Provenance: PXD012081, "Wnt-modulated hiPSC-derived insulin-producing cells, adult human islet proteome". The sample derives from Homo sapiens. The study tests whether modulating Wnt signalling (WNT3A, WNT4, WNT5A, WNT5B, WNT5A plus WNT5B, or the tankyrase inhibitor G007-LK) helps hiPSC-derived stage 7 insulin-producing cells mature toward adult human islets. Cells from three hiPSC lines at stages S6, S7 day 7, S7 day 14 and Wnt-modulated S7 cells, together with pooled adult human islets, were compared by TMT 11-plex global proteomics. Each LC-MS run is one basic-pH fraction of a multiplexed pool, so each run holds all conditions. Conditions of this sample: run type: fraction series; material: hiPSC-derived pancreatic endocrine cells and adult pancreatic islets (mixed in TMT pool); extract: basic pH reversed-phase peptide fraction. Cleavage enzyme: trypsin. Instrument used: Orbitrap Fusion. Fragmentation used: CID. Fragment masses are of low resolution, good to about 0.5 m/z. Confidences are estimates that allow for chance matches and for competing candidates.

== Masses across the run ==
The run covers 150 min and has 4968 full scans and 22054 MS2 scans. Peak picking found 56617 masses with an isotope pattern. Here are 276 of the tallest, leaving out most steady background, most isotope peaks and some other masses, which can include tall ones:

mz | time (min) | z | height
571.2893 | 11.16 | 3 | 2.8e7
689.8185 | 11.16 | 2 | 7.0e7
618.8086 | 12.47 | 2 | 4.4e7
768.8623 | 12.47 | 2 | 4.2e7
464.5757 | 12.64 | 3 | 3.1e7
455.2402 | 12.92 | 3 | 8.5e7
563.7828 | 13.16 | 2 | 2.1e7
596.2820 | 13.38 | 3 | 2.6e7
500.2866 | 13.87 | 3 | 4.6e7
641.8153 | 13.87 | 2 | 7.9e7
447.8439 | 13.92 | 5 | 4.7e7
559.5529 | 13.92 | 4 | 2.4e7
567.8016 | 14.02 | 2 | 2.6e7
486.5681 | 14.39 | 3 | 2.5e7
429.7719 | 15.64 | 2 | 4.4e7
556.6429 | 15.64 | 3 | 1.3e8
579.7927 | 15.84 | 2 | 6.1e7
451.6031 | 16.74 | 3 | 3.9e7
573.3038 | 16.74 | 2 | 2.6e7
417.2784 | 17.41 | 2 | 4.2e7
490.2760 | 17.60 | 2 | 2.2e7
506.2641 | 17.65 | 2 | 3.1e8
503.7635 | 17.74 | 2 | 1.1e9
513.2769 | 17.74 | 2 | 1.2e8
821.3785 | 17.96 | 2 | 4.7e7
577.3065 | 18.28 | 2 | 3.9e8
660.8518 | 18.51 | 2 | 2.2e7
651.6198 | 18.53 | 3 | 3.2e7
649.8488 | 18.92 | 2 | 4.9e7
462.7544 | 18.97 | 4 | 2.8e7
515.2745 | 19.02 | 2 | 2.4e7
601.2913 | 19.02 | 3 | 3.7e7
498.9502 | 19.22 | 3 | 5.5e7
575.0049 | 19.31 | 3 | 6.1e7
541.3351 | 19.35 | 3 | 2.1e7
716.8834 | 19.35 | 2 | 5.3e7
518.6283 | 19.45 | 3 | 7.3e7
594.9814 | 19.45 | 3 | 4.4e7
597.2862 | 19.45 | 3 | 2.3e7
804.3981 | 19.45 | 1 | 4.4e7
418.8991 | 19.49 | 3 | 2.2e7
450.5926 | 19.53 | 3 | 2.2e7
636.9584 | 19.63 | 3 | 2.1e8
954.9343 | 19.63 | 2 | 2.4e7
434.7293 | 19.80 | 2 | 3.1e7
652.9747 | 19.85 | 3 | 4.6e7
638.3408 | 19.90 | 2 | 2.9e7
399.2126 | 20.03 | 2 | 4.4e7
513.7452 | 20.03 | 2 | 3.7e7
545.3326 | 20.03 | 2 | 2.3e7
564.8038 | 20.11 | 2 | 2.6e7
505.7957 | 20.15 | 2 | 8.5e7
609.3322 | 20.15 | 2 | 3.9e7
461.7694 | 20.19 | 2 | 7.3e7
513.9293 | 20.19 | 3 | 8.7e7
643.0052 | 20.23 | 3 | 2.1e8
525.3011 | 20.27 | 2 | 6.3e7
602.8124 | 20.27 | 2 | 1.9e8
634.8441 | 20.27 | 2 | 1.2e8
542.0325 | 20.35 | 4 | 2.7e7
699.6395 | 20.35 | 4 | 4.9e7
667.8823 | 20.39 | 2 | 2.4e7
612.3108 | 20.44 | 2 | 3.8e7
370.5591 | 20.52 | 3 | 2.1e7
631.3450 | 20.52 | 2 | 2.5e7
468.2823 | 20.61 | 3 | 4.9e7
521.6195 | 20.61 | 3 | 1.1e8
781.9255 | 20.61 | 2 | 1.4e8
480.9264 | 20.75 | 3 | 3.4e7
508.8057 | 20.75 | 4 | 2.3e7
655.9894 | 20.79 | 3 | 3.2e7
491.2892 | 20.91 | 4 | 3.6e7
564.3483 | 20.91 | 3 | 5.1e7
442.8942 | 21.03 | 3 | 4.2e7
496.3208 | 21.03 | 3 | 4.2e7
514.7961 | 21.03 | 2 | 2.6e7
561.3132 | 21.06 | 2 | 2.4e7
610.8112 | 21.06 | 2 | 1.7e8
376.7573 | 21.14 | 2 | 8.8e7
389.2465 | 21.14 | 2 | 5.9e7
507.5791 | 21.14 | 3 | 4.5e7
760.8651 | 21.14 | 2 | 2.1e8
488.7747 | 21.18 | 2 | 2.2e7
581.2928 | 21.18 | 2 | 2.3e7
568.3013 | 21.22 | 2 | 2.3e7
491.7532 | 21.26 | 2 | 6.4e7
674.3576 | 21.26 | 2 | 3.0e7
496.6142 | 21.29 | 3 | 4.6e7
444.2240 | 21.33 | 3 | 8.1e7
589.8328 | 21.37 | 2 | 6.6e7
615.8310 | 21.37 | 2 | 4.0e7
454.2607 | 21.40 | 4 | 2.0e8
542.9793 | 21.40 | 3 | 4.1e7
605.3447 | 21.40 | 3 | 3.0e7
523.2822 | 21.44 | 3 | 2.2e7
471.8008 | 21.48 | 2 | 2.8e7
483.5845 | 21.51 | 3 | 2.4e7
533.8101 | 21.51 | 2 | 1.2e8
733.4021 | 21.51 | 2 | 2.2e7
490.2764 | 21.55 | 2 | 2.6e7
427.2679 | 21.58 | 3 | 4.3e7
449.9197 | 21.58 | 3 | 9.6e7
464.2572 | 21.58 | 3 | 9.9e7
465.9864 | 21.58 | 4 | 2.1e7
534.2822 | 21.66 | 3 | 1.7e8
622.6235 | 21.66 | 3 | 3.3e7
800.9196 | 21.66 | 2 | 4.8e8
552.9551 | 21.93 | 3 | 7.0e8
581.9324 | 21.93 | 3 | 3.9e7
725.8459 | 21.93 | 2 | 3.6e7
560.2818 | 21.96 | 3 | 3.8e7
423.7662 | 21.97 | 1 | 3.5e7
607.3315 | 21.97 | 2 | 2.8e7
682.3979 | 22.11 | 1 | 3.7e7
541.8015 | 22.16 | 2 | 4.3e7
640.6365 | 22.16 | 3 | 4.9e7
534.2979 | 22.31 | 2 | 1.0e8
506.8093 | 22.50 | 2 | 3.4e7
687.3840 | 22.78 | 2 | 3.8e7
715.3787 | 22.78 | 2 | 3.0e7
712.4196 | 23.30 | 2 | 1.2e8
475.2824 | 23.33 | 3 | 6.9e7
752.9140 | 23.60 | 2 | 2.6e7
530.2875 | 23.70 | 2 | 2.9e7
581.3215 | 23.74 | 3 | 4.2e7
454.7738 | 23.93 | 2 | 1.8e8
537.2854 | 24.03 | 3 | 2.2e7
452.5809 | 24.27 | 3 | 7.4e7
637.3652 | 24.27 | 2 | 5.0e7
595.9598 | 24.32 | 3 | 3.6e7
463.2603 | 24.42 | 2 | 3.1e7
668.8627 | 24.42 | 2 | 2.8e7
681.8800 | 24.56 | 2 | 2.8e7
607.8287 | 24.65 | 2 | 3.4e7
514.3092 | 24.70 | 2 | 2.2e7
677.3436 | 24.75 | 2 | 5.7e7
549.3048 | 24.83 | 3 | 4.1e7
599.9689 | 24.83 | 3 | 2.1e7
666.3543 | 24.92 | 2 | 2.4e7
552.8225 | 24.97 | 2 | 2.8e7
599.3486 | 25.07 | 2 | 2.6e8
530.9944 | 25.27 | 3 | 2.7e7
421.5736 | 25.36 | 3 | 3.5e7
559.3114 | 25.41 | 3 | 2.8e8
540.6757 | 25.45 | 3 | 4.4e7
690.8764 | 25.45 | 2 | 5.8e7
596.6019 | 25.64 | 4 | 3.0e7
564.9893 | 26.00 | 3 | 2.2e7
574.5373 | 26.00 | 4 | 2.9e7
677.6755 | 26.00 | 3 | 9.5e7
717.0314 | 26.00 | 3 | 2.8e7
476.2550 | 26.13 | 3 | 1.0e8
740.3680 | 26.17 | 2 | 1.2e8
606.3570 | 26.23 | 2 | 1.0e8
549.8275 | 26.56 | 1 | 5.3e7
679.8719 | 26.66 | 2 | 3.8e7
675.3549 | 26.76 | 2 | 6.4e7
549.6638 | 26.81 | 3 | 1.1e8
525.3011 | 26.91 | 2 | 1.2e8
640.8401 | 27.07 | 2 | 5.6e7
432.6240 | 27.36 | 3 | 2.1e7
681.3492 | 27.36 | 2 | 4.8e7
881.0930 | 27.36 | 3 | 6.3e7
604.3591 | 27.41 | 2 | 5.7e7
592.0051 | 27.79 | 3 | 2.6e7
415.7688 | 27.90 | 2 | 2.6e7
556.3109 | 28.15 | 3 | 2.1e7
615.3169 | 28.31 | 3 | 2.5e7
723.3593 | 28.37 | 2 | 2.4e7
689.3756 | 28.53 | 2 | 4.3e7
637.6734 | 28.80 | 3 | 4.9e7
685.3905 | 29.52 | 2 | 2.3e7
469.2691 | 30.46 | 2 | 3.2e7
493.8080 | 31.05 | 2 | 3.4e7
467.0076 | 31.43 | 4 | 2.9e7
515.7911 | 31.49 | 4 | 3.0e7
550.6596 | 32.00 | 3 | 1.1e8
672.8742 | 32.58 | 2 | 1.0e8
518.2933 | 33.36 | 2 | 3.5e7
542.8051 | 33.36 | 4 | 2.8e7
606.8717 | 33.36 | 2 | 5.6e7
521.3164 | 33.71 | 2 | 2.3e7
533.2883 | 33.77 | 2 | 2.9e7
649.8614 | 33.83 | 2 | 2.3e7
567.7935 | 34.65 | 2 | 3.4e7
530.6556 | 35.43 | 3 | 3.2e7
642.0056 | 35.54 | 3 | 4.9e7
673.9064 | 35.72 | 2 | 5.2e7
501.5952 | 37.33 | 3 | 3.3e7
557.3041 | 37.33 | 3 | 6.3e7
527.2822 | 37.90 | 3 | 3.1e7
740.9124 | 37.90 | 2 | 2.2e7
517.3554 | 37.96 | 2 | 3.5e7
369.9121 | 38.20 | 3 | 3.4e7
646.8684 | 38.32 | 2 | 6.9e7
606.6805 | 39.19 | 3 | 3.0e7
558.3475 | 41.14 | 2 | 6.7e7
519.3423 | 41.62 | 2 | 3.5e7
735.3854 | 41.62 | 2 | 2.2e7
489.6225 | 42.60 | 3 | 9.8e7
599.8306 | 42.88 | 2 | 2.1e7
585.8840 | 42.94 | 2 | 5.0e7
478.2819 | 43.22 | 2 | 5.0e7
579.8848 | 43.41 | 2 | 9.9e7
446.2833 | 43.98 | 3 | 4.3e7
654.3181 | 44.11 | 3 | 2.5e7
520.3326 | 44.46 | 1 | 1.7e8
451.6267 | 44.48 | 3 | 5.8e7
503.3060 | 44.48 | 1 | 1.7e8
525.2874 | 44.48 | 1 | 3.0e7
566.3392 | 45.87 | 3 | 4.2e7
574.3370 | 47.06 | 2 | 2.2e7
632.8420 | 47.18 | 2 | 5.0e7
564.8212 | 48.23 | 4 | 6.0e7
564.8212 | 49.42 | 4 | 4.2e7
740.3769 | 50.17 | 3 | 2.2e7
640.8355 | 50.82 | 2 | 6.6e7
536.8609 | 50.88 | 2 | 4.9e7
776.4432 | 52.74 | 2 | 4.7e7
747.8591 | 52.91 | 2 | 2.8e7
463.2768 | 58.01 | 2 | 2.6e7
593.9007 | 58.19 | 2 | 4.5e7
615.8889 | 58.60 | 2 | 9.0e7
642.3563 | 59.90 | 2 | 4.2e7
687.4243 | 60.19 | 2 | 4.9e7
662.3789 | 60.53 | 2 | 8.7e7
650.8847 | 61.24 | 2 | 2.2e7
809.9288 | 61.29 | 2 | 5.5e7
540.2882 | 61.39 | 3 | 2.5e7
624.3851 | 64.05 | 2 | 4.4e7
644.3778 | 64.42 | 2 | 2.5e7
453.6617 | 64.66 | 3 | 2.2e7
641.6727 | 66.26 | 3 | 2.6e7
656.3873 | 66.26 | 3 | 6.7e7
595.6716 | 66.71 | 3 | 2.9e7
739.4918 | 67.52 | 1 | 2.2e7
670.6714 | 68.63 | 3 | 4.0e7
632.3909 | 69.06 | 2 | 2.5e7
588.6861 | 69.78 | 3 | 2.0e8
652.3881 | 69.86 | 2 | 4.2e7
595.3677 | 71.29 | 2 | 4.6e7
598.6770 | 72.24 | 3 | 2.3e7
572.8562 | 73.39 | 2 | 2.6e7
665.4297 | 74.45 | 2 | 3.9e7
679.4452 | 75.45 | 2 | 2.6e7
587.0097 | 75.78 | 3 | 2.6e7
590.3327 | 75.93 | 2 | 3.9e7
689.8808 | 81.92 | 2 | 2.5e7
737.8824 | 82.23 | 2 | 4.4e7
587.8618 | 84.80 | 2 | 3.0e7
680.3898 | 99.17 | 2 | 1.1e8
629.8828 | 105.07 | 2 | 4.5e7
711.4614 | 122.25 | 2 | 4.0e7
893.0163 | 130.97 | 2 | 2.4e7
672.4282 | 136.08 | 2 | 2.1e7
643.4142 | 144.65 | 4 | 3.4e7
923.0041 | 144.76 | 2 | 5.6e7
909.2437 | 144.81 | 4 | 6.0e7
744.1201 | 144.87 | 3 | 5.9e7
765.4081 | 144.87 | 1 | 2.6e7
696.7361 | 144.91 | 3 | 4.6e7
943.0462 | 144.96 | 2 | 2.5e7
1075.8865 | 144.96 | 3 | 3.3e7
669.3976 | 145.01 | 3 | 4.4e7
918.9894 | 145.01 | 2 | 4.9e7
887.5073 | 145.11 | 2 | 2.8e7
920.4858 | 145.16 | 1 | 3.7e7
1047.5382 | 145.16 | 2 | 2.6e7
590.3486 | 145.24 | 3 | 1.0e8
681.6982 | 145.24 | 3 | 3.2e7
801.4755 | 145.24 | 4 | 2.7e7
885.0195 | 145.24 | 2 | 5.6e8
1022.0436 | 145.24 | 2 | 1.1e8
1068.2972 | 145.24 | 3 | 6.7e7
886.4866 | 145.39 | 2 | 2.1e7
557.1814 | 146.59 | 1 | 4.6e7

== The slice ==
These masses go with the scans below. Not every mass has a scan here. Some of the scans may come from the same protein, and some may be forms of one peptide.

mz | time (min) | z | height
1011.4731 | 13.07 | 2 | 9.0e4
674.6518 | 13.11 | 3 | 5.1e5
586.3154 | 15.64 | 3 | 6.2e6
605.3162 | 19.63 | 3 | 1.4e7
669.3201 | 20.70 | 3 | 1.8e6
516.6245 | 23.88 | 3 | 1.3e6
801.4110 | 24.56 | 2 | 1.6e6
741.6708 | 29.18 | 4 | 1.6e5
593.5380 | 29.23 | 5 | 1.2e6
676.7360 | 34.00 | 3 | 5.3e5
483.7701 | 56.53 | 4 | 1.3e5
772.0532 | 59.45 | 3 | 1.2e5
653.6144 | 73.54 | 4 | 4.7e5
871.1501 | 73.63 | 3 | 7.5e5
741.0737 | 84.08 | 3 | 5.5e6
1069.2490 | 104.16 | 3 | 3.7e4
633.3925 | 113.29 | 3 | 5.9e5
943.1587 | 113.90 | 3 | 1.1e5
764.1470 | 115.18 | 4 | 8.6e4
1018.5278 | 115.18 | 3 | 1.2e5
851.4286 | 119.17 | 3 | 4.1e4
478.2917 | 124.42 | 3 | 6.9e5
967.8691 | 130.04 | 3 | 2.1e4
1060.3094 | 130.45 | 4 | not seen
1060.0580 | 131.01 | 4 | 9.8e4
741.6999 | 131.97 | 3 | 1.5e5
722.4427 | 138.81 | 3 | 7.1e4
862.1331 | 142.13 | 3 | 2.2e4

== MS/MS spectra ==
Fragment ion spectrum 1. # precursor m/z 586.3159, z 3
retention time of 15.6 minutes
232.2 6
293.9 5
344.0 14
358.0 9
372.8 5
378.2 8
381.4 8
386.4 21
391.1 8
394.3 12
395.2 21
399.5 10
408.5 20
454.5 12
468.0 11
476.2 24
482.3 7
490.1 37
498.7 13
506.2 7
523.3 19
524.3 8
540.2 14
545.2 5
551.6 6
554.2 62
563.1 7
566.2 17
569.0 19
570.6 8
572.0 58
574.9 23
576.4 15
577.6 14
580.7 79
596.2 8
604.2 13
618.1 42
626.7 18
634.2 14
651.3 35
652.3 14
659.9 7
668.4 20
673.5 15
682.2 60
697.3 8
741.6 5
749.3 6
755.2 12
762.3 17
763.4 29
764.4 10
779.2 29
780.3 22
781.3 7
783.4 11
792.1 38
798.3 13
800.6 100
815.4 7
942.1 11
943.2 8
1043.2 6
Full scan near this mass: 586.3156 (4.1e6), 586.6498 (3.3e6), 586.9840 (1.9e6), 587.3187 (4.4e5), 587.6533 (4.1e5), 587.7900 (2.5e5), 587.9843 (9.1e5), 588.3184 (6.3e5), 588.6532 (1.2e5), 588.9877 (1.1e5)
Annotation: 232.2 -> y2, 395.2 -> y3, 523.3 -> y4, 651.3 -> y5, 779.2 -> y6, 386.4 -> b1, 293.9 -> b3++, 358.0 -> b4++, 815.4 -> b5, 408.5 -> b5++, 490.1 -> b6++, 554.2 -> b7++, 618.1 -> b8++, 682.2 -> b9++, 763.4 -> b10++, 792.1 -> b11++, 378.2 -> y3-NH3, 506.2 -> y4-NH3, 482.3 -> b2-NH3, 697.3 -> b4-NH3, 524.3 -> y4 isotope, 652.3 -> y5 isotope
ID: [TMT6plex]-RISQTYQQQYGR
Conf.: 0.99
Next best: none found
Source protein: Annexin A4 (ANXA4, P09525)

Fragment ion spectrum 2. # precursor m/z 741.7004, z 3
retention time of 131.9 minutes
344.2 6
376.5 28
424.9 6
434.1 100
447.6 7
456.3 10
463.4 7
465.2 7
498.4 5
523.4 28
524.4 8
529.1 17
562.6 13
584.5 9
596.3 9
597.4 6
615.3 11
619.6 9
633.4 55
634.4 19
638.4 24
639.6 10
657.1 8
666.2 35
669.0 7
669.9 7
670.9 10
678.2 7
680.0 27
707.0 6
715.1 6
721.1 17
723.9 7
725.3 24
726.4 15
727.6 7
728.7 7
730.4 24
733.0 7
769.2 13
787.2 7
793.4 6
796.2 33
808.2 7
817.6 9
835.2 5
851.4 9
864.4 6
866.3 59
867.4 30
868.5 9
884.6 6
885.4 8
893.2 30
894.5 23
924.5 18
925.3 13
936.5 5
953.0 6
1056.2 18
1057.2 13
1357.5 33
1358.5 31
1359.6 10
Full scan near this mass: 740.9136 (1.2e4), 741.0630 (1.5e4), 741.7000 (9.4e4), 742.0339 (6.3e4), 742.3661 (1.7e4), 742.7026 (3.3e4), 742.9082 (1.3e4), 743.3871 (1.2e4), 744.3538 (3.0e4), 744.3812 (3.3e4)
Annotation: 376.5 -> y1, 523.4 -> y2, 638.4 -> y3, 866.3 -> y5, 434.1 -> y5++, 498.4 -> y6++, 584.5 -> y8++, 666.2 -> y9++, 796.2 -> y11++, 633.4 -> b5, 730.4 -> b6, 529.1 -> b8++, 1357.5 -> b11, 793.4 -> b13++, 953.0 -> y15-H2O++, 615.3 -> b5-H2O or b10++, 924.5 -> b15++ or y14-H2O++, 524.4 -> y2 isotope, 634.4 -> b5 isotope, 867.4 -> y5 isotope, 1358.5 -> b11 isotope
ID: [TMT6plex]-AGGFAPYYGDEPMDFK[TMT6plex]
Conf.: 0.99
Next best: none found
Source protein: Collagen alpha-1(III) chain (COL3A1, P02461)

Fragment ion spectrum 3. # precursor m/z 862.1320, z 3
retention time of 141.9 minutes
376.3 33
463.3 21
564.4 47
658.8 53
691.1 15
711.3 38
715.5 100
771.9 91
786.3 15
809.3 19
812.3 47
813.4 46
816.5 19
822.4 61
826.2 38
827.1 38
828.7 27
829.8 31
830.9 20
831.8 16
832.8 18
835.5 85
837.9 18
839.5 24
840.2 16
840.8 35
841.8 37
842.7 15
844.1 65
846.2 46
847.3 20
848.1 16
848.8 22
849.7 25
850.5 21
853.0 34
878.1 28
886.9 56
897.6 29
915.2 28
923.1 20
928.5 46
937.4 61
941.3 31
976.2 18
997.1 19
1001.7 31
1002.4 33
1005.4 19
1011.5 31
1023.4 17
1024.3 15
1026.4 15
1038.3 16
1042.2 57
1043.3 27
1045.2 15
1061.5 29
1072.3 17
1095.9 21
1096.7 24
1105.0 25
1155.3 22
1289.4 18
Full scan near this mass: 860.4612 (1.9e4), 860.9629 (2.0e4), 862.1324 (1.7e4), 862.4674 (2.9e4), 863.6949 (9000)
Annotation: 376.3 -> y1, 463.3 -> y2, 564.4 -> y3, 711.3 -> y4, 812.3 -> y5, 941.3 -> y6, 1042.2 -> y7, 658.8 -> b10++, 715.5 -> b11++, 771.9 -> b12++, 822.4 -> b13++, 886.9 -> b14++, 937.4 -> b15++, 1011.5 -> b16++, 1061.5 -> b17++, 1105.0 -> b18++, 1043.3 -> y7 isotope
ID: [TMT6plex]-LRNSEGEATELITETFTSK[TMT6plex]
Conf.: 0.99
Next best: none found
Source protein: General transcription and DNA repair factor IIH helicase/translocase subunit XPB (ERCC3, P19447)

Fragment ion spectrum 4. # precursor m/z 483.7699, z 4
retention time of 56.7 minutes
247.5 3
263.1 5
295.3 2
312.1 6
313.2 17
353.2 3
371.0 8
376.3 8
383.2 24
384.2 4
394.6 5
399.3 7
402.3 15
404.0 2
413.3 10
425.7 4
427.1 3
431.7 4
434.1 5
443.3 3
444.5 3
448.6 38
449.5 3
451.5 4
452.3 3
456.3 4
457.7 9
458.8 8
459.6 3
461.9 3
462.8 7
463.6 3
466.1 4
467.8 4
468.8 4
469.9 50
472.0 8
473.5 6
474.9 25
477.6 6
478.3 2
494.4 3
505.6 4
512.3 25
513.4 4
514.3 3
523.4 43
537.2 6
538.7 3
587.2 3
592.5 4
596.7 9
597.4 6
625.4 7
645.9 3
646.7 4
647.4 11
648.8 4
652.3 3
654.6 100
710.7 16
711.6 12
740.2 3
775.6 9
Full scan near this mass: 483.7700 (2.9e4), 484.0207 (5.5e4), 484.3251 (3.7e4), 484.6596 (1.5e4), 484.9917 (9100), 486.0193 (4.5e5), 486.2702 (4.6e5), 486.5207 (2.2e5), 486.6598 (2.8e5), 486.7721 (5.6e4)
Annotation: 312.1 -> y2, 383.2 -> y3, 512.3 -> y4, 625.4 -> y5, 313.2 -> y5++, 371.0 -> y6++, 523.4 -> b5++, 654.6 -> b7++, 775.6 -> b9++, 402.3 -> a2, 384.2 -> y3 isotope, 513.4 -> y4 isotope
ID: [TMT6plex]-ISK[TMT6plex]EEFDLEAHR
Conf.: 0.99
Next best: none found
Source protein: Transcriptional adapter 1 (TADA1, Q96BN2)

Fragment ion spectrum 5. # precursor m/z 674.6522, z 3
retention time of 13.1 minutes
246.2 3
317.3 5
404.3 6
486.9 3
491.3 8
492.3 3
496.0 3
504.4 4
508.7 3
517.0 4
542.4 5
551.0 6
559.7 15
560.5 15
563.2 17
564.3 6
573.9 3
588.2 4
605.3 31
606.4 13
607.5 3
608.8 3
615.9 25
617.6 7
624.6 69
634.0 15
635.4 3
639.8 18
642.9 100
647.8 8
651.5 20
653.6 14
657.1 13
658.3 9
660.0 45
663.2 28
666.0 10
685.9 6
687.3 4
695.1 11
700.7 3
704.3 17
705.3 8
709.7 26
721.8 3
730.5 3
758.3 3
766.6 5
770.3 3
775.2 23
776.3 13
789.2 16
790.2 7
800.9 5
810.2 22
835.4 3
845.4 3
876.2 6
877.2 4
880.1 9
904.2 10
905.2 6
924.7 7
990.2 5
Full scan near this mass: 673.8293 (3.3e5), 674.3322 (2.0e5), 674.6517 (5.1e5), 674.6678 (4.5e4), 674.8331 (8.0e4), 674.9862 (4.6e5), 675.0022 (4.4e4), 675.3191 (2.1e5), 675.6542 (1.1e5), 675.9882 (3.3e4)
Annotation: 491.3 -> y5, 605.3 -> y6, 704.3 -> y7, 775.2 -> y8, 904.2 -> y9, 573.9 -> y11++, 563.2 -> b3, 789.2 -> b5, 876.2 -> b6, 990.2 -> b7, 559.7 -> b8++, 624.6 -> b9++, 709.7 -> b11++, 810.2 -> b13++, 660.0 -> b4 or b10++, 492.3 -> y5 isotope, 564.3 -> b3 isotope, 606.4 -> y6 isotope, 705.3 -> y7 isotope, 776.3 -> y8 isotope, 790.2 -> b5 isotope, 877.2 -> b6 isotope, 905.2 -> y9 isotope
ID: [TMT6plex]-M[Oxidation]ADPESNQEAVNSSAAR
Conf.: 0.99
Next best: none found
Source protein: E3 ubiquitin-protein ligase TRIP12 (TRIP12, Q14669)

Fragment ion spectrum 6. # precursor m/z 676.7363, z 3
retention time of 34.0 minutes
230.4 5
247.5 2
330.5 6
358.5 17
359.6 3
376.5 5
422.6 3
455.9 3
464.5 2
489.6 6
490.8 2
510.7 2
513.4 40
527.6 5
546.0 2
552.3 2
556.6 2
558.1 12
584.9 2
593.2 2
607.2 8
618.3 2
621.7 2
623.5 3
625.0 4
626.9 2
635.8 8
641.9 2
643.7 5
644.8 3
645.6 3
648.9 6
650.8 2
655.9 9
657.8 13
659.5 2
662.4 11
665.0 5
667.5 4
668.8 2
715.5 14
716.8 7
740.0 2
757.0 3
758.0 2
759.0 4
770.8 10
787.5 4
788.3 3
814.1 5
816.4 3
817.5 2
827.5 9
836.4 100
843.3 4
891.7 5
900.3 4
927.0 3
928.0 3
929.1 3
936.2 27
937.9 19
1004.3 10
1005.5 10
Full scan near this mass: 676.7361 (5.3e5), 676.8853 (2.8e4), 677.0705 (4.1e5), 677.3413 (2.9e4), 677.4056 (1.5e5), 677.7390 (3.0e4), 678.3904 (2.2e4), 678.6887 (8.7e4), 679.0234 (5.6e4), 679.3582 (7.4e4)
Annotation: 376.5 -> y1, 489.6 -> y2, 715.5 -> y4, 836.4 -> y11++, 558.1 -> y11+++, 556.6 -> b6++, 607.2 -> b7++, 657.8 -> b8++, 770.8 -> b10++, 891.7 -> b4-H2O, 330.5 -> a1, 358.5 -> b1 or y1-H2O
ID: [TMT6plex]-QPPK[TMT6plex]DSTTPEIK[TMT6plex]
Conf.: 0.99
Next best: none found
Source protein: Probable RNA-binding protein 19 (RBM19, Q9Y4C8)

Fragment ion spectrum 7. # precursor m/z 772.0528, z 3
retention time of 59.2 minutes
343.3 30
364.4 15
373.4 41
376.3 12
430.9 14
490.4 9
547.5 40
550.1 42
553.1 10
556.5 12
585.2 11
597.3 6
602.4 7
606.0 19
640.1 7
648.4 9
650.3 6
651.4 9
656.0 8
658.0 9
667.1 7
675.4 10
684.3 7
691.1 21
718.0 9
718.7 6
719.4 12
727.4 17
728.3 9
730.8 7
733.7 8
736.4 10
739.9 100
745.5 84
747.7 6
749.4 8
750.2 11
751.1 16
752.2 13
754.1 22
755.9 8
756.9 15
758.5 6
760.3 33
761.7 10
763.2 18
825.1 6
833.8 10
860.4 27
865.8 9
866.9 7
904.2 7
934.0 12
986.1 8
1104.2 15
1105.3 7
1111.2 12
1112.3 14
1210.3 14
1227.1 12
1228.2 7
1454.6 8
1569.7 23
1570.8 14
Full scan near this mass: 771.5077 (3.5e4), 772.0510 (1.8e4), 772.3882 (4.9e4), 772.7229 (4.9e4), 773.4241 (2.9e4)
Annotation: 376.3 -> y1, 490.4 -> y2, 547.5 -> y3, 648.4 -> y4, 745.5 -> y5, 373.4 -> y5++, 860.4 -> y6, 430.9 -> y6++, 553.1 -> y8++, 602.4 -> y9++, 667.1 -> y10++, 343.3 -> b1, 651.4 -> b4, 556.5 -> b8++, 606.0 -> b9++, 1454.6 -> b11, 1569.7 -> b12, 833.8 -> b13++, 727.4 -> y5-H2O, 658.0 -> y10-H2O++, 718.7 -> b11-H2O++, 825.1 -> b13-H2O++, 728.3 -> y5-H2O isotope, 1570.8 -> b12 isotope
ID: [TMT6plex]-LPPNTN[Deamidated]DEVDEDPTGNK[TMT6plex]
Conf.: 0.75
Next best: [TMT6plex]-LPPN[Deamidated]TNDEVDEDPTGNK[TMT6plex] (prob. 0.10)
The fragments leave the site open.
Source protein: Splicing factor 3B subunit 3 (SF3B3, Q15393)

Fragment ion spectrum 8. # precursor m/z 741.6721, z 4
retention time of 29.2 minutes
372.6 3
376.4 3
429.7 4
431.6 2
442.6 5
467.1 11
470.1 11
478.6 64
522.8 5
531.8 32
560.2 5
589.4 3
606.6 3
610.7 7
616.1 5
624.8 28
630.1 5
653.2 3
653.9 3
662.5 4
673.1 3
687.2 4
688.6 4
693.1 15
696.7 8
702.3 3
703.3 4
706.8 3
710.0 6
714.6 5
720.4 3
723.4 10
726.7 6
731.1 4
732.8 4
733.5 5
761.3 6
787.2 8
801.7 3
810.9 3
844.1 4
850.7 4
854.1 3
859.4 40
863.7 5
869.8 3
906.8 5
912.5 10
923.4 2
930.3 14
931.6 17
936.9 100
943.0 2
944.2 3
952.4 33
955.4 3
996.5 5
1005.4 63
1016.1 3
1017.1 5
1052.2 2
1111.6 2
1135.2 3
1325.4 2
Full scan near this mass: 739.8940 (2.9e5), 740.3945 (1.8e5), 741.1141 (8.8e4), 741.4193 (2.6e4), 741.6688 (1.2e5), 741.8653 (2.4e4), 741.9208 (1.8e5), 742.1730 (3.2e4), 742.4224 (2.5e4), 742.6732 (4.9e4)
Annotation: 376.4 -> y1, 733.5 -> y2, 467.1 -> y4++, 859.4 -> y11++, 1005.4 -> y13++, 478.6 -> b4++, 624.8 -> b6++, 787.2 -> b9++, 844.1 -> b10++, 952.4 -> b12++, 1052.2 -> b14++
ID: [TMT6plex]-RK[TMT6plex]PDYEPVENTDEAQK[TMT6plex]K[TMT6plex]
Conf.: 0.99
Next best: none found
Source protein: ADP-ribosylation factor GTPase-activating protein 3 (ARFGAP3, Q9NP61)

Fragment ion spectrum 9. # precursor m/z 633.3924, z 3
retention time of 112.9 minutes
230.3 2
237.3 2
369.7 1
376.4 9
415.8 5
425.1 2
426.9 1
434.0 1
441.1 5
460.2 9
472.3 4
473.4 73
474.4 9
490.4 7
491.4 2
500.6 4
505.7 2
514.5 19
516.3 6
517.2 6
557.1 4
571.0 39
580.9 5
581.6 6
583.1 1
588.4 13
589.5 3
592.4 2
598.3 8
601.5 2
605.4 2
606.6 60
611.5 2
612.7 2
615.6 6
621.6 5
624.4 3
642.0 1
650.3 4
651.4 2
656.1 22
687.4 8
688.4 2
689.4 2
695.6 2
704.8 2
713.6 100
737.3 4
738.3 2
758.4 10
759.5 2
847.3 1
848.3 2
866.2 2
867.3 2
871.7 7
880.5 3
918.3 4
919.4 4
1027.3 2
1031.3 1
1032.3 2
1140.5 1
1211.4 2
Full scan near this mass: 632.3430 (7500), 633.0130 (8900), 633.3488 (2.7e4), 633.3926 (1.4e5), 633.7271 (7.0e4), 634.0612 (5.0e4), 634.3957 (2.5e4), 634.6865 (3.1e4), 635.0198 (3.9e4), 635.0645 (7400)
Annotation: 376.4 -> y1, 473.4 -> y2, 237.3 -> y2++, 588.4 -> y3, 687.4 -> y4, 758.4 -> y5, 871.7 -> y6, 695.6 -> b4, 880.5 -> b6, 441.1 -> b6++, 514.5 -> b7++, 571.0 -> b8++, 606.6 -> b9++, 656.1 -> b10++, 713.6 -> b11++, 581.6 -> b3-NH3, 474.4 -> y2 isotope, 589.5 -> y3 isotope, 688.4 -> y4 isotope, 759.5 -> y5 isotope
ID: [TMT6plex]-RIVPGQFLAVDPK[TMT6plex]
Conf.: 0.99
Next best: none found
Source protein: Splicing factor 3B subunit 3 (SF3B3, Q15393)

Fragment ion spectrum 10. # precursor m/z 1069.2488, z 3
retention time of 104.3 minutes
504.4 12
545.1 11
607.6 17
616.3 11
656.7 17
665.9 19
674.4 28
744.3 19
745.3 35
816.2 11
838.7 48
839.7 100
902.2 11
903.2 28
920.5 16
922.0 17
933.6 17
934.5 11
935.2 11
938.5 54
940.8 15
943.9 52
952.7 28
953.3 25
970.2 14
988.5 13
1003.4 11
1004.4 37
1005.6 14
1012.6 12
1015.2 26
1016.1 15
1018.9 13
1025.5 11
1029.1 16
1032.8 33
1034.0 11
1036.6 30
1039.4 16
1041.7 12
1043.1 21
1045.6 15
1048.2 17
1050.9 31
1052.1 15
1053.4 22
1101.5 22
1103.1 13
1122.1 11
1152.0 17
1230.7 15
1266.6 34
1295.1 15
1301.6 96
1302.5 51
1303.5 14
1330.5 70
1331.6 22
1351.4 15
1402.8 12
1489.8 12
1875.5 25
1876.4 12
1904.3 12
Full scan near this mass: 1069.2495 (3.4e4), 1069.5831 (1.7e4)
Annotation: 674.4 -> y4, 745.3 -> y5, 816.2 -> y6, 1004.4 -> y8, 1301.6 -> y11, 1489.8 -> y13, 938.5 -> y17++, 744.3 -> b4, 616.3 -> b9++, 1330.5 -> b10, 665.9 -> b10++, 902.2 -> b15++, 952.7 -> b16++, 1101.5 -> b19++, 1152.0 -> b20++, 1266.6 -> b23++, 1295.1 -> b24++, 1351.4 -> b25++, 1039.4 -> b7-H2O, 943.9 -> b16-H2O++, 1043.1 -> b18-H2O++, 1302.5 -> y11 isotope, 1331.6 -> b10 isotope
ID: [TMT6plex]-RQDDLISSSVPSTTSTPTVTSAAGLQK[TMT6plex]
Conf.: 0.99
Next best: none found
Source protein: Protein phosphatase 1 regulatory subunit 12A (PPP1R12A, O14974)

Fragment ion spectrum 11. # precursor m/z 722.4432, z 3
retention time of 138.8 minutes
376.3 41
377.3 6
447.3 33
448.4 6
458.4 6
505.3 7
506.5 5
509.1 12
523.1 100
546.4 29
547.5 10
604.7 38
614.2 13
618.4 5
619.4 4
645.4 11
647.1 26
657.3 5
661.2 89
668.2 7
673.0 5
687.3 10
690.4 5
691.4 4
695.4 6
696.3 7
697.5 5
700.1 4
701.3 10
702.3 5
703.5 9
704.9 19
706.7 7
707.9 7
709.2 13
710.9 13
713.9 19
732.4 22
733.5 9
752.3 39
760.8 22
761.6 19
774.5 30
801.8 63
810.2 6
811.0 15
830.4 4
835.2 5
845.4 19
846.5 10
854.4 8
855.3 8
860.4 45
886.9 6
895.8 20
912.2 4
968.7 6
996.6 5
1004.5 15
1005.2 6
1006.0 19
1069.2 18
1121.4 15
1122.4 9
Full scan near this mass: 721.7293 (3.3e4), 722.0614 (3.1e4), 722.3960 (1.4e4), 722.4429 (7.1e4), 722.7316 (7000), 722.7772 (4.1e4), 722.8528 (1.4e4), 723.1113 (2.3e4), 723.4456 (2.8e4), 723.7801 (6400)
Annotation: 376.3 -> y1, 447.3 -> y2, 546.4 -> y3, 645.4 -> y4, 732.4 -> y5, 912.2 -> y12++, 458.4 -> b2, 523.1 -> b5++, 604.7 -> b6++, 661.2 -> b7++, 760.8 -> b9++, 811.0 -> b10++, 860.4 -> b11++, 895.8 -> b12++, 845.4 -> y6 or y11-H2O++, 377.3 -> y1 isotope, 448.4 -> y2 isotope, 547.5 -> y3 isotope, 733.5 -> y5 isotope
ID: [TMT6plex]-LDK[TMT6plex]NDYIISVVAK[TMT6plex]
Conf.: 0.99
Next best: none found
Source protein: Leukemia inhibitory factor receptor (LIFR, P42702)

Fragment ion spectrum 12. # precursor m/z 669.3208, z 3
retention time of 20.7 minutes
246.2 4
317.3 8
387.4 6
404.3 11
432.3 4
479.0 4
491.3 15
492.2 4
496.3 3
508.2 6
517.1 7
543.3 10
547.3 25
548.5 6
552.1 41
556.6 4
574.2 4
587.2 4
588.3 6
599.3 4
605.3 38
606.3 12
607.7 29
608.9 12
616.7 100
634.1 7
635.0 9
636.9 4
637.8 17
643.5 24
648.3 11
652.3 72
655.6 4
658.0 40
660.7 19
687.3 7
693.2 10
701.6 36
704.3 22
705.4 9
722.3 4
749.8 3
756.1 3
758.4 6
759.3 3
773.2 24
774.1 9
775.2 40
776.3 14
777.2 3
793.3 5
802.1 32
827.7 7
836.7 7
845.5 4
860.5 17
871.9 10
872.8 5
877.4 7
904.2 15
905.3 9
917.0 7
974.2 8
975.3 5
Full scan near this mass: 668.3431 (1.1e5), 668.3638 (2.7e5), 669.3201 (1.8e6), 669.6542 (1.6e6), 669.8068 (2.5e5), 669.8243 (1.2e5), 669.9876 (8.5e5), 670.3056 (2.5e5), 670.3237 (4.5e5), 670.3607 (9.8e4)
Compared with scan 5, this peptide measures about 15.99 Da lighter. Shared peaks include that scan's y5, y6, y7, y8 and y9. Moved by the same mass, divided by the ion's charge: that scan's b3 to 547.3, b5 to 773.2, b6 to 860.5, b8++ to 552.1, b9++ to 616.7.
Annotation: 317.3 -> y3, 404.3 -> y4, 491.3 -> y5, 605.3 -> y6, 704.3 -> y7, 775.2 -> y8, 904.2 -> y9, 432.3 -> b2, 547.3 -> b3, 773.2 -> b5, 860.5 -> b6, 552.1 -> b8++, 616.7 -> b9++, 652.3 -> b10++, 701.6 -> b11++, 802.1 -> b13++, 845.5 -> b14++, 587.2 -> y6-H2O, 588.3 -> y6-NH3, 687.3 -> y7-NH3, 871.9 -> b15-H2O++, 492.2 -> y5 isotope, 548.5 -> b3 isotope, 606.3 -> y6 isotope, 705.4 -> y7 isotope, 774.1 -> b5 isotope, 776.3 -> y8 isotope, 905.3 -> y9 isotope
ID: [TMT6plex]-MADPESNQEAVNSSAAR
Conf.: 0.99
Next best: none found
Source protein: E3 ubiquitin-protein ligase TRIP12 (TRIP12, Q14669)

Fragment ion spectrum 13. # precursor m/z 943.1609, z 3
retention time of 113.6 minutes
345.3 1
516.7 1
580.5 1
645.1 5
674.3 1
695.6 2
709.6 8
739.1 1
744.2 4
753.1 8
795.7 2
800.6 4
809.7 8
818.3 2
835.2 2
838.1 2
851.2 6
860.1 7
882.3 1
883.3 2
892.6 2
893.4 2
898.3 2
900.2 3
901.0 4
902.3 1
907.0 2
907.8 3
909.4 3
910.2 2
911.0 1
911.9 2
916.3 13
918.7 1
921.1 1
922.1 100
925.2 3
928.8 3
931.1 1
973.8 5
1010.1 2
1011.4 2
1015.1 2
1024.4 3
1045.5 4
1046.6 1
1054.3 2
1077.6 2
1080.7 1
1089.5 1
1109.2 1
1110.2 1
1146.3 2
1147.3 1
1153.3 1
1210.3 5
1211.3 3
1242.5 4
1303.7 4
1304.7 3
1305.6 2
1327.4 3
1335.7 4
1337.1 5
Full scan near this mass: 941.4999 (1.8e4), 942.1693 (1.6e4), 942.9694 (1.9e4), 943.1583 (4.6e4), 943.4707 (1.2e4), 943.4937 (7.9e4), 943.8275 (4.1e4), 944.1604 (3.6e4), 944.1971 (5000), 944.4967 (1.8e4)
Annotation: 709.6 -> b8++, 753.1 -> b9++, 809.7 -> b10++, 860.1 -> b11++, 973.8 -> b13++, 1024.4 -> b14++, 1327.4 -> b19++, 800.6 -> b10-H2O++, 1015.1 -> b14-H2O++
ID: [TMT6plex]-DSLEK[TMT6plex]QEESITVQTMM[Oxidation]NTLR
Conf.: 0.75
Next best: [TMT6plex]-DSLEK[TMT6plex]QEESITVQTM[Oxidation]MNTLR (prob. 0.20)
The fragments leave the site open.
Source protein: Secernin-1 (SCRN1, Q12765)

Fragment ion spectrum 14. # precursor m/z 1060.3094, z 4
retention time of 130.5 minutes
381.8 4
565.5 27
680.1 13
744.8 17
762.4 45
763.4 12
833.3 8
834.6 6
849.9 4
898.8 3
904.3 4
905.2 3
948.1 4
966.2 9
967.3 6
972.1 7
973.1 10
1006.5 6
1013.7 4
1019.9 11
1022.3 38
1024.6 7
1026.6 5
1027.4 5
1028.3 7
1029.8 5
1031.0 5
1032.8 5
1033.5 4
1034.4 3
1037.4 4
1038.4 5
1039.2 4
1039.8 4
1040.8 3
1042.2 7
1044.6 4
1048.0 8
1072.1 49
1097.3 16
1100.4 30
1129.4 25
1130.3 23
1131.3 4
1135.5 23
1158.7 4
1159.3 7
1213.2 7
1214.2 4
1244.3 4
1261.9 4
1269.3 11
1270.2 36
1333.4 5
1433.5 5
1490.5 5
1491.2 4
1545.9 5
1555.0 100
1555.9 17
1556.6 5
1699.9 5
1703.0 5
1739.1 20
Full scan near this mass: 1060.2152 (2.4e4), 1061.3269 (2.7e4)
Annotation: 762.4 -> y5, 833.3 -> y6, 904.3 -> y7, 1129.4 -> y9, 565.5 -> y9++, 849.9 -> y14++, 1019.9 -> y17++, 1048.0 -> y18++, 1097.3 -> y19++, 1261.9 -> y22++, 1159.3 -> b6, 680.1 -> b8++, 744.8 -> b9++, 973.1 -> b13++, 1022.3 -> b14++, 1072.1 -> b15++, 1100.4 -> b16++, 1270.2 -> b19++, 1433.5 -> b22++, 1555.0 -> b24++, 1703.0 -> b27++, 763.4 -> y5 isotope, 1130.3 -> y9 isotope
ID: [TMT6plex]-EK[TMT6plex]QQ[Deamidated]DATVEPETEVVGPELPDDLEPQAAPTSTK[TMT6plex] as its M+1 isotope
Conf.: 0.30
Next best: [TMT6plex]-EK[TMT6plex]Q[Deamidated]QDATVEPETEVVGPELPDDLEPQAAPTSTK[TMT6plex] as its M+1 isotope (prob. 0.30); [TMT6plex]-EK[TMT6plex]QQDATVEPETEVVGPELPDDLEPQAAPTSTK[TMT6plex] as its M+2 isotope (prob. 0.25)
Either deamidation, or the instrument picked a heavier isotope.
Source protein: DNA-directed RNA polymerase I subunit RPA34 (POLR1G, O15446)

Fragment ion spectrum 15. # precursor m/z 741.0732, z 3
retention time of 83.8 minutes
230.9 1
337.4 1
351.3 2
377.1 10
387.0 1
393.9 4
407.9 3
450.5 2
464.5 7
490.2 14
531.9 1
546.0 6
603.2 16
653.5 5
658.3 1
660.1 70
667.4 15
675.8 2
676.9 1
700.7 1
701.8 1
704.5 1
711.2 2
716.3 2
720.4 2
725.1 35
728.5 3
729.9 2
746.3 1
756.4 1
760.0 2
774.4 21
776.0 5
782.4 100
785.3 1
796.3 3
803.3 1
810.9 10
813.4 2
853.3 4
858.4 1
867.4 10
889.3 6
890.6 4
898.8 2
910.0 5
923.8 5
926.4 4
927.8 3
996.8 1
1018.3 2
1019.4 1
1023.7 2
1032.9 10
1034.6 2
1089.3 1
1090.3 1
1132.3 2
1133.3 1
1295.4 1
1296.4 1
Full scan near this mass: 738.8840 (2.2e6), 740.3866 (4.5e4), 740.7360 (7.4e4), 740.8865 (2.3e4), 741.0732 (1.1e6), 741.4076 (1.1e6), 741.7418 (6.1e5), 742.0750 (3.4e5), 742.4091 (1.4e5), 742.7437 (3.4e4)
Annotation: 774.4 -> y5, 889.3 -> y6, 813.4 -> b5, 926.4 -> b6, 810.9 -> b12++, 867.4 -> b13++, 923.8 -> b14++, 796.3 -> b5-NH3
ID: [TMT6plex]-RGPC[Carbamidomethyl]IIYNEDN[Deamidated]GIIK[TMT6plex]
Conf.: 0.40
Next best: [TMT6plex]-RGPC[Carbamidomethyl]IIYN[Deamidated]EDNGIIK[TMT6plex] (prob. 0.40); [TMT6plex]-R[Deamidated]GPC[Carbamidomethyl]IIYNEDNGIIK[TMT6plex] (prob. 0.05)
The fragments leave the site open.
Source protein: Large ribosomal subunit protein uL4 (RPL4, P36578)

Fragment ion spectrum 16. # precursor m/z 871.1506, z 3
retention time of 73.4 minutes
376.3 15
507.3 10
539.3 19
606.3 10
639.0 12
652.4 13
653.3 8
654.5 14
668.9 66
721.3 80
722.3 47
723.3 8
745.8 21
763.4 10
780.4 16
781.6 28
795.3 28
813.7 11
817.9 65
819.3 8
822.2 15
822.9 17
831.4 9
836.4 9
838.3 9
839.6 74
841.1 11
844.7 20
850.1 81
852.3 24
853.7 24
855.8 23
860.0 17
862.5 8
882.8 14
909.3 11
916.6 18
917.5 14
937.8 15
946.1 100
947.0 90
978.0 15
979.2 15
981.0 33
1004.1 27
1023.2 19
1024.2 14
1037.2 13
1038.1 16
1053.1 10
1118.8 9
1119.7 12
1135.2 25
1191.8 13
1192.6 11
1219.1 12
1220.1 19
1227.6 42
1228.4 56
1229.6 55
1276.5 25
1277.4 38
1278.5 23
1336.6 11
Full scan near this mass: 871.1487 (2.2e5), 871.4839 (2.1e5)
Annotation: 376.3 -> y1, 539.3 -> y2, 652.4 -> y3, 780.4 -> y4, 909.3 -> y5, 639.0 -> y9++, 817.9 -> y10++, 946.1 -> y13++, 1053.1 -> y15++, 507.3 -> b2, 606.3 -> b3, 721.3 -> b4, 668.9 -> b8++, 745.8 -> b10++, 795.3 -> b11++, 852.3 -> b12++, 916.6 -> b13++, 981.0 -> b14++, 1037.2 -> b15++, 1118.8 -> b16++, 763.4 -> y4-NH3, 831.4 -> b6-H2O, 722.3 -> b4 isotope
ID: [TMT6plex]-NYVDGAEK[TMT6plex]PGVNEQLYK[TMT6plex]
Conf.: 0.99
Next best: none found
Source protein: Dedicator of cytokinesis protein 1 (DOCK1, Q14185)

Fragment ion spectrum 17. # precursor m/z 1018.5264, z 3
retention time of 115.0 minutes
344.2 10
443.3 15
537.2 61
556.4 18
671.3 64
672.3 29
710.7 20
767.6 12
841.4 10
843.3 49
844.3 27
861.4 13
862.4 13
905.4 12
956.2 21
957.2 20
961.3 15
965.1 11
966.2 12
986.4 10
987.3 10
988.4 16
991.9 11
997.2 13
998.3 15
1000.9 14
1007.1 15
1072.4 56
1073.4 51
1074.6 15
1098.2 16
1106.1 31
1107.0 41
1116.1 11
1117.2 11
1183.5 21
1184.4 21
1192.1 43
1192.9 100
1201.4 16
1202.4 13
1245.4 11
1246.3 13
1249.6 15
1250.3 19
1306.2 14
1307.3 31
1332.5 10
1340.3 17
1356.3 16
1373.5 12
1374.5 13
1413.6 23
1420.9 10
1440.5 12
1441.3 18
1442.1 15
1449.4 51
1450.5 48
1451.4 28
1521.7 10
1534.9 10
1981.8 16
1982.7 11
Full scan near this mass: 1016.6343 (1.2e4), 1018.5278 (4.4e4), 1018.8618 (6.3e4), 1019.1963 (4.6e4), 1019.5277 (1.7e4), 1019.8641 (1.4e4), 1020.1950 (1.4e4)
Annotation: 1072.4 -> y5, 537.2 -> y5++, 1201.4 -> y6, 1332.5 -> y7, 767.6 -> y9++, 841.4 -> y10++, 905.4 -> y11++, 1106.1 -> y14++, 1192.1 -> y16++, 1249.6 -> y17++, 1306.2 -> y18++, 344.2 -> b1, 443.3 -> b2, 556.4 -> b3, 671.3 -> b4, 843.3 -> b6, 956.2 -> b7, 1245.4 -> b9, 1373.5 -> b10, 1981.8 -> b15, 991.9 -> b15++, 861.4 -> y3 or b13++, 672.3 -> b4 isotope, 844.3 -> b6 isotope, 1202.4 -> y6 isotope, 1982.7 -> b15 isotope
ID: [TMT6plex]-NVIDGDLC[Carbamidomethyl]EQFNSMEPNK[TMT6plex]QK[TMT6plex]
Conf.: 0.99
Next best: none found
Source protein: Splicing factor 3B subunit 3 (SF3B3, Q15393)

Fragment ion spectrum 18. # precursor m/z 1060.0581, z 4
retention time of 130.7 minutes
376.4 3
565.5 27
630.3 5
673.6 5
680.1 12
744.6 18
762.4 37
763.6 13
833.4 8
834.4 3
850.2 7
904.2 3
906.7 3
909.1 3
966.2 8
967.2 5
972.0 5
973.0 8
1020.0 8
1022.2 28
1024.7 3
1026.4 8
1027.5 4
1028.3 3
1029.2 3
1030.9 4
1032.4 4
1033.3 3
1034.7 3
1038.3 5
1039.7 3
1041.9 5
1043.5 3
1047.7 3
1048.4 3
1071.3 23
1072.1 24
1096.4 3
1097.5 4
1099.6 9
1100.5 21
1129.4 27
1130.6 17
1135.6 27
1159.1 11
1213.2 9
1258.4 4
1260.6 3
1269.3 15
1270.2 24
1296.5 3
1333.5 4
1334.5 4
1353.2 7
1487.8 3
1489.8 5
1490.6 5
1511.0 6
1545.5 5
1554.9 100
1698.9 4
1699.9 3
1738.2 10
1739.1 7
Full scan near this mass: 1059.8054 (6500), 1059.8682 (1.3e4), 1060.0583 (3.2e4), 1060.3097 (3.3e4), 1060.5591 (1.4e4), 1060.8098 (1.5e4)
Annotation: 376.4 -> y1, 762.4 -> y5, 833.4 -> y6, 1032.4 -> y8, 1129.4 -> y9, 565.5 -> y9++, 1698.9 -> y14, 906.7 -> y15++, 1020.0 -> y17++, 1097.5 -> y19++, 680.1 -> b8++, 1487.8 -> b9, 744.6 -> b9++, 1022.2 -> b14++, 1071.3 -> b15++, 1100.5 -> b16++, 1213.2 -> b18++, 1269.3 -> b19++, 1738.2 -> b28++, 834.4 -> y6 isotope, 1033.3 -> y8 isotope, 1699.9 -> y14 isotope
ID: [TMT6plex]-EK[TMT6plex]QQDATVEPETEVVGPELPDDLEPQAAPTSTK[TMT6plex] as its M+1 isotope
Conf.: 0.90
Next best: none found
Source protein: DNA-directed RNA polymerase I subunit RPA34 (POLR1G, O15446)

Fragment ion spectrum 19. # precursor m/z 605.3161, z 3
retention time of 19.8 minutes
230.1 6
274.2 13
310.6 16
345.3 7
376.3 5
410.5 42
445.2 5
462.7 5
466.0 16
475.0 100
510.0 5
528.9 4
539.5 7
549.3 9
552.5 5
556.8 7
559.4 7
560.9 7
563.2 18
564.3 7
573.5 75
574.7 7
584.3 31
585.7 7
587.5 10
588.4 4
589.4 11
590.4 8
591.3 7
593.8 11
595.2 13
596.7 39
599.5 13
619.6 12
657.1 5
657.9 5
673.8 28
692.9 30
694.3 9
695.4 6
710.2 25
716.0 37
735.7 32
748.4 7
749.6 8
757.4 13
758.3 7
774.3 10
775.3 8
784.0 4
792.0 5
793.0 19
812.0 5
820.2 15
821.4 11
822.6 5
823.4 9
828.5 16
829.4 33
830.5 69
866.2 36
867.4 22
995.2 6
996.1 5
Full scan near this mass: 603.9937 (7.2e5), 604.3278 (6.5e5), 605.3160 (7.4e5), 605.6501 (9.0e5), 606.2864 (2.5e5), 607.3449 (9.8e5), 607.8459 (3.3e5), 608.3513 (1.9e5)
Annotation: no ion series assigned
ID: no confident match

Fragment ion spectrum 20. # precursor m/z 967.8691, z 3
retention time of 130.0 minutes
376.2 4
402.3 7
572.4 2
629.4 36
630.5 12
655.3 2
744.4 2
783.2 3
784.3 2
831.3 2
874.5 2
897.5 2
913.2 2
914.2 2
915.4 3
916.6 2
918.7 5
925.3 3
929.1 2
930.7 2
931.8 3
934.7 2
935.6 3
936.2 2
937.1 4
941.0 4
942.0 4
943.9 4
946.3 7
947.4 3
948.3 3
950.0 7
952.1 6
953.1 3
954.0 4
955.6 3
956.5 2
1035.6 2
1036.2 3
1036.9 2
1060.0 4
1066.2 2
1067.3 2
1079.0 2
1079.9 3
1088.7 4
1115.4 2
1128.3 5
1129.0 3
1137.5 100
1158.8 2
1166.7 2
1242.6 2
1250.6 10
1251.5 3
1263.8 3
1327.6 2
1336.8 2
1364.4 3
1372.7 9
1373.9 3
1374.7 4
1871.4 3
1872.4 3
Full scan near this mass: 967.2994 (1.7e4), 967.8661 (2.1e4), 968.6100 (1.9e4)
Annotation: 376.2 -> y1, 572.4 -> y3, 629.4 -> y4, 831.3 -> y6, 918.7 -> y12++, 1060.0 -> y15++, 1250.6 -> y19++, 402.3 -> b2, 655.3 -> b5, 1036.2 -> b15++, 1079.9 -> b16++, 1137.5 -> b17++, 1263.8 -> b20++, 935.6 -> b8-H2O, 630.5 -> y4 isotope
ID: [TMT6plex]-GDGPVQGIINFEQK[TMT6plex]ESN[Deamidated]GPVK[TMT6plex]
Conf.: 0.98
Next best: none found
Source protein: Superoxide dismutase [Cu-Zn] (SOD1, P00441)

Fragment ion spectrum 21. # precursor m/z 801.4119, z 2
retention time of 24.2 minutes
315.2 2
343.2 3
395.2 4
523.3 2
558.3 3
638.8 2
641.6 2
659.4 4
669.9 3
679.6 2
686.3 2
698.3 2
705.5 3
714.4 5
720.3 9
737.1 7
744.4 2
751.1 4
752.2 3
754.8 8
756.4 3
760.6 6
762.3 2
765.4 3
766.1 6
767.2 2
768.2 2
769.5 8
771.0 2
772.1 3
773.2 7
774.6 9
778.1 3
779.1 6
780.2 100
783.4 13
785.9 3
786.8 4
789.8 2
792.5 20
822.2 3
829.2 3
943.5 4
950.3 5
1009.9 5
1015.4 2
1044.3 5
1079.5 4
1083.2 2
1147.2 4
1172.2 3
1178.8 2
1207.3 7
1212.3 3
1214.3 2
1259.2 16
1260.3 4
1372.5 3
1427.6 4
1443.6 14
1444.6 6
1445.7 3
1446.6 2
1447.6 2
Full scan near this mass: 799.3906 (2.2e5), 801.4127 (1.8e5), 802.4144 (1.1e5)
Annotation: 395.2 -> y3, 780.2 -> y6, 1044.3 -> y8, 1259.2 -> y10, 343.2 -> b1, 558.3 -> b3, 659.4 -> b4, 822.2 -> b5, 950.3 -> b6, 1079.5 -> b7, 1207.3 -> b8, 1427.6 -> b10, 315.2 -> a1, 792.5 -> prec-H2O++, 1260.3 -> y10 isotope
ID: [TMT6plex]-ISQTYQQ[Deamidated]QYGR
Conf.: 0.95
Next best: [TMT6plex]-ISQTYQ[Deamidated]QQYGR (prob. 0.05)
The fragments leave the site open.
Source protein: Annexin A4 (ANXA4, P09525)

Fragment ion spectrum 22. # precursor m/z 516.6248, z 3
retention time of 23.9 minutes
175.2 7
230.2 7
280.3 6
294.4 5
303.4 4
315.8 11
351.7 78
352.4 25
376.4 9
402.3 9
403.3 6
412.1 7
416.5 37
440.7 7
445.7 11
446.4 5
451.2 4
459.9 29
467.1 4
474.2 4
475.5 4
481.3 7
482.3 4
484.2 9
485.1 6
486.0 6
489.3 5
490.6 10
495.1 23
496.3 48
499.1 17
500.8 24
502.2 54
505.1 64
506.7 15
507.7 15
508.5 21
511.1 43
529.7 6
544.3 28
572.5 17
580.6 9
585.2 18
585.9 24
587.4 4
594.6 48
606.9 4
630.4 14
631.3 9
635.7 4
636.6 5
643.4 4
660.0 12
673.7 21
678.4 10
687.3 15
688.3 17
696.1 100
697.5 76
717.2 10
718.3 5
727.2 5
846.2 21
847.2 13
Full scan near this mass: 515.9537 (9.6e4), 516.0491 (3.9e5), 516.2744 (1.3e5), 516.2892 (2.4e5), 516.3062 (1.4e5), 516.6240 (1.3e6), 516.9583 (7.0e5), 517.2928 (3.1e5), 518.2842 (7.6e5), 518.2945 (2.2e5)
Annotation: 175.2 -> y1, 630.4 -> y5, 315.8 -> y5++, 717.2 -> y6, 481.3 -> y8++, 587.4 -> b1, 294.4 -> b1++, 351.7 -> b2++, 416.5 -> b3++, 459.9 -> b4++, 508.5 -> b5++, 544.3 -> b6++, 594.6 -> b7++, 687.3 -> b8++, 678.4 -> b8-H2O++, 511.1 -> prec-H2O+++, 718.3 -> y6 isotope
ID: [TMT6plex]-K[TMT6plex]DESPATWR
Conf.: 0.99
Next best: none found
Source protein: Protein phosphatase 1 regulatory subunit 12A (PPP1R12A, O14974)

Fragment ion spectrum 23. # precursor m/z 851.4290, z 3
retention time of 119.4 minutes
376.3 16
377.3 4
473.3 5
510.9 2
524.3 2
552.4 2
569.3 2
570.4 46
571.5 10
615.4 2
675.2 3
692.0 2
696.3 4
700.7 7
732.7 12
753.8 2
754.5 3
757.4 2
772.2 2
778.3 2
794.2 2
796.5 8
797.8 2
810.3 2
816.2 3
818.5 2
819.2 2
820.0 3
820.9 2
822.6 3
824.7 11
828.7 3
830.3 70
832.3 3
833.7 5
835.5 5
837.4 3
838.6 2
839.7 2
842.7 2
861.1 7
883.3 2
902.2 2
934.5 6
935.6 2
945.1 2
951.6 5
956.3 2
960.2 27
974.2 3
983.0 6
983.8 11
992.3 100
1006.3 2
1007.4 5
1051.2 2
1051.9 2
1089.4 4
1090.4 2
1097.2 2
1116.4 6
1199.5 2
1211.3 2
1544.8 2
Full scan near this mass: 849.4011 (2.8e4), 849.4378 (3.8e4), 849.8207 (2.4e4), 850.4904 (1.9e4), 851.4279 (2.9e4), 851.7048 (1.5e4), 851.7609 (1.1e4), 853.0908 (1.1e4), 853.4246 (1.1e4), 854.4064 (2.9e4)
Annotation: 376.3 -> y1, 473.3 -> y2, 570.4 -> y3, 732.7 -> b10++, 796.5 -> b11++, 861.1 -> b12++, 934.5 -> b13++, 992.3 -> b14++, 983.0 -> b14-H2O++, 983.8 -> b14-NH3++, 377.3 -> y1 isotope, 571.5 -> y3 isotope
ID: [TMT6plex]-LQM[Oxidation]FFANNHDQEFDPPK[TMT6plex]
Conf.: 0.99
Next best: none found
Source protein: DNA (cytosine-5)-methyltransferase 3A (DNMT3A, Q9Y6K1)

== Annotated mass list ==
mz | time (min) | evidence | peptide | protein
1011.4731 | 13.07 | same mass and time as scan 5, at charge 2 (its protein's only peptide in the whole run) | [TMT6plex]-M[Oxidation]ADPESNQEAVNSSAAR | TRIP12 (rests on one peptide)
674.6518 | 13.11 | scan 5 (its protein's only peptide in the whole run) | [TMT6plex]-M[Oxidation]ADPESNQEAVNSSAAR | TRIP12 (rests on one peptide)
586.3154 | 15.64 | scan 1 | [TMT6plex]-RISQTYQQQYGR | ANXA4
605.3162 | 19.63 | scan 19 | not assigned | -
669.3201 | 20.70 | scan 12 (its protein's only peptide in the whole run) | [TMT6plex]-MADPESNQEAVNSSAAR | TRIP12 (rests on one peptide)
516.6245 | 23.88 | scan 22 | [TMT6plex]-K[TMT6plex]DESPATWR | PPP1R12A
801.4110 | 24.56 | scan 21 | [TMT6plex]-ISQTYQQ[Deamidated]QYGR (site uncertain) | ANXA4
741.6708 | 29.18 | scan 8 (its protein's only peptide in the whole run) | [TMT6plex]-RK[TMT6plex]PDYEPVENTDEAQK[TMT6plex]K[TMT6plex] | ARFGAP3 (rests on one peptide)
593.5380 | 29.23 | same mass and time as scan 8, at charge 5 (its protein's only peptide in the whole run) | [TMT6plex]-RK[TMT6plex]PDYEPVENTDEAQK[TMT6plex]K[TMT6plex] | ARFGAP3 (rests on one peptide)
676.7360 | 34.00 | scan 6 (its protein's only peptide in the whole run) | [TMT6plex]-QPPK[TMT6plex]DSTTPEIK[TMT6plex] | RBM19 (rests on one peptide)
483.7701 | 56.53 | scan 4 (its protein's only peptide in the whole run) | [TMT6plex]-ISK[TMT6plex]EEFDLEAHR | TADA1 (rests on one peptide)
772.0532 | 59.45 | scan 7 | [TMT6plex]-LPPNTN[Deamidated]DEVDEDPTGNK[TMT6plex] (site uncertain) | SF3B3
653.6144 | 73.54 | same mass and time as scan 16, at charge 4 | [TMT6plex]-NYVDGAEK[TMT6plex]PGVNEQLYK[TMT6plex] | DOCK1
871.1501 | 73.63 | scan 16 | [TMT6plex]-NYVDGAEK[TMT6plex]PGVNEQLYK[TMT6plex] | DOCK1
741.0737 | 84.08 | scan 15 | [TMT6plex]-RGPC[Carbamidomethyl]IIYNEDN[Deamidated]GIIK[TMT6plex] (site uncertain) | RPL4
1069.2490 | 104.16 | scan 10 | [TMT6plex]-RQDDLISSSVPSTTSTPTVTSAAGLQK[TMT6plex] | PPP1R12A
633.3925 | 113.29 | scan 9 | [TMT6plex]-RIVPGQFLAVDPK[TMT6plex] | SF3B3
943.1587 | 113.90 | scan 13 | [TMT6plex]-DSLEK[TMT6plex]QEESITVQTMM[Oxidation]NTLR (site uncertain) | SCRN1
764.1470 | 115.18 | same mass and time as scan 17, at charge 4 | [TMT6plex]-NVIDGDLC[Carbamidomethyl]EQFNSMEPNK[TMT6plex]QK[TMT6plex] | SF3B3
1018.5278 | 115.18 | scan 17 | [TMT6plex]-NVIDGDLC[Carbamidomethyl]EQFNSMEPNK[TMT6plex]QK[TMT6plex] | SF3B3
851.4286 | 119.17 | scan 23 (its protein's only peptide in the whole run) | [TMT6plex]-LQM[Oxidation]FFANNHDQEFDPPK[TMT6plex] | DNMT3A (rests on one peptide)
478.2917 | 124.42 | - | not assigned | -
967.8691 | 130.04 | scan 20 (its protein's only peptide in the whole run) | [TMT6plex]-GDGPVQGIINFEQK[TMT6plex]ESN[Deamidated]GPVK[TMT6plex] | SOD1 (rests on one peptide)
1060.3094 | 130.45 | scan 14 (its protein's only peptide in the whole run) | [TMT6plex]-EK[TMT6plex]QQ[Deamidated]DATVEPETEVVGPELPDDLEPQAAPTSTK[TMT6plex] as its M+1 isotope (uncertain) | POLR1G (rests on one peptide)
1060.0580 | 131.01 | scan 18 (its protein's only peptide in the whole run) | [TMT6plex]-EK[TMT6plex]QQDATVEPETEVVGPELPDDLEPQAAPTSTK[TMT6plex] as its M+1 isotope | POLR1G (rests on one peptide)
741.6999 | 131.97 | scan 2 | [TMT6plex]-AGGFAPYYGDEPMDFK[TMT6plex] | COL3A1
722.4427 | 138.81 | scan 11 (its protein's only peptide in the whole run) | [TMT6plex]-LDK[TMT6plex]NDYIISVVAK[TMT6plex] | LIFR (rests on one peptide)
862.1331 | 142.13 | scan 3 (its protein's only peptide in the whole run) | [TMT6plex]-LRNSEGEATELITETFTSK[TMT6plex] | ERCC3 (rests on one peptide)

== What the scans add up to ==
- Scans 1 and 21: 2 peptides of Annexin A4 (ANXA4, P09525). These scans cover residues 123-134 of its 319 residues.
- Scans 7, 9 and 17: 3 peptides of Splicing factor 3B subunit 3 (SF3B3, Q15393). These scans cover residues 114-126, 1058-1074 and 1172-1191 of its 1217 residues.
- Scans 10 and 22: 2 peptides of Protein phosphatase 1 regulatory subunit 12A (PPP1R12A, O14974). These scans cover residues 429-437 and 558-584 of its 1030 residues.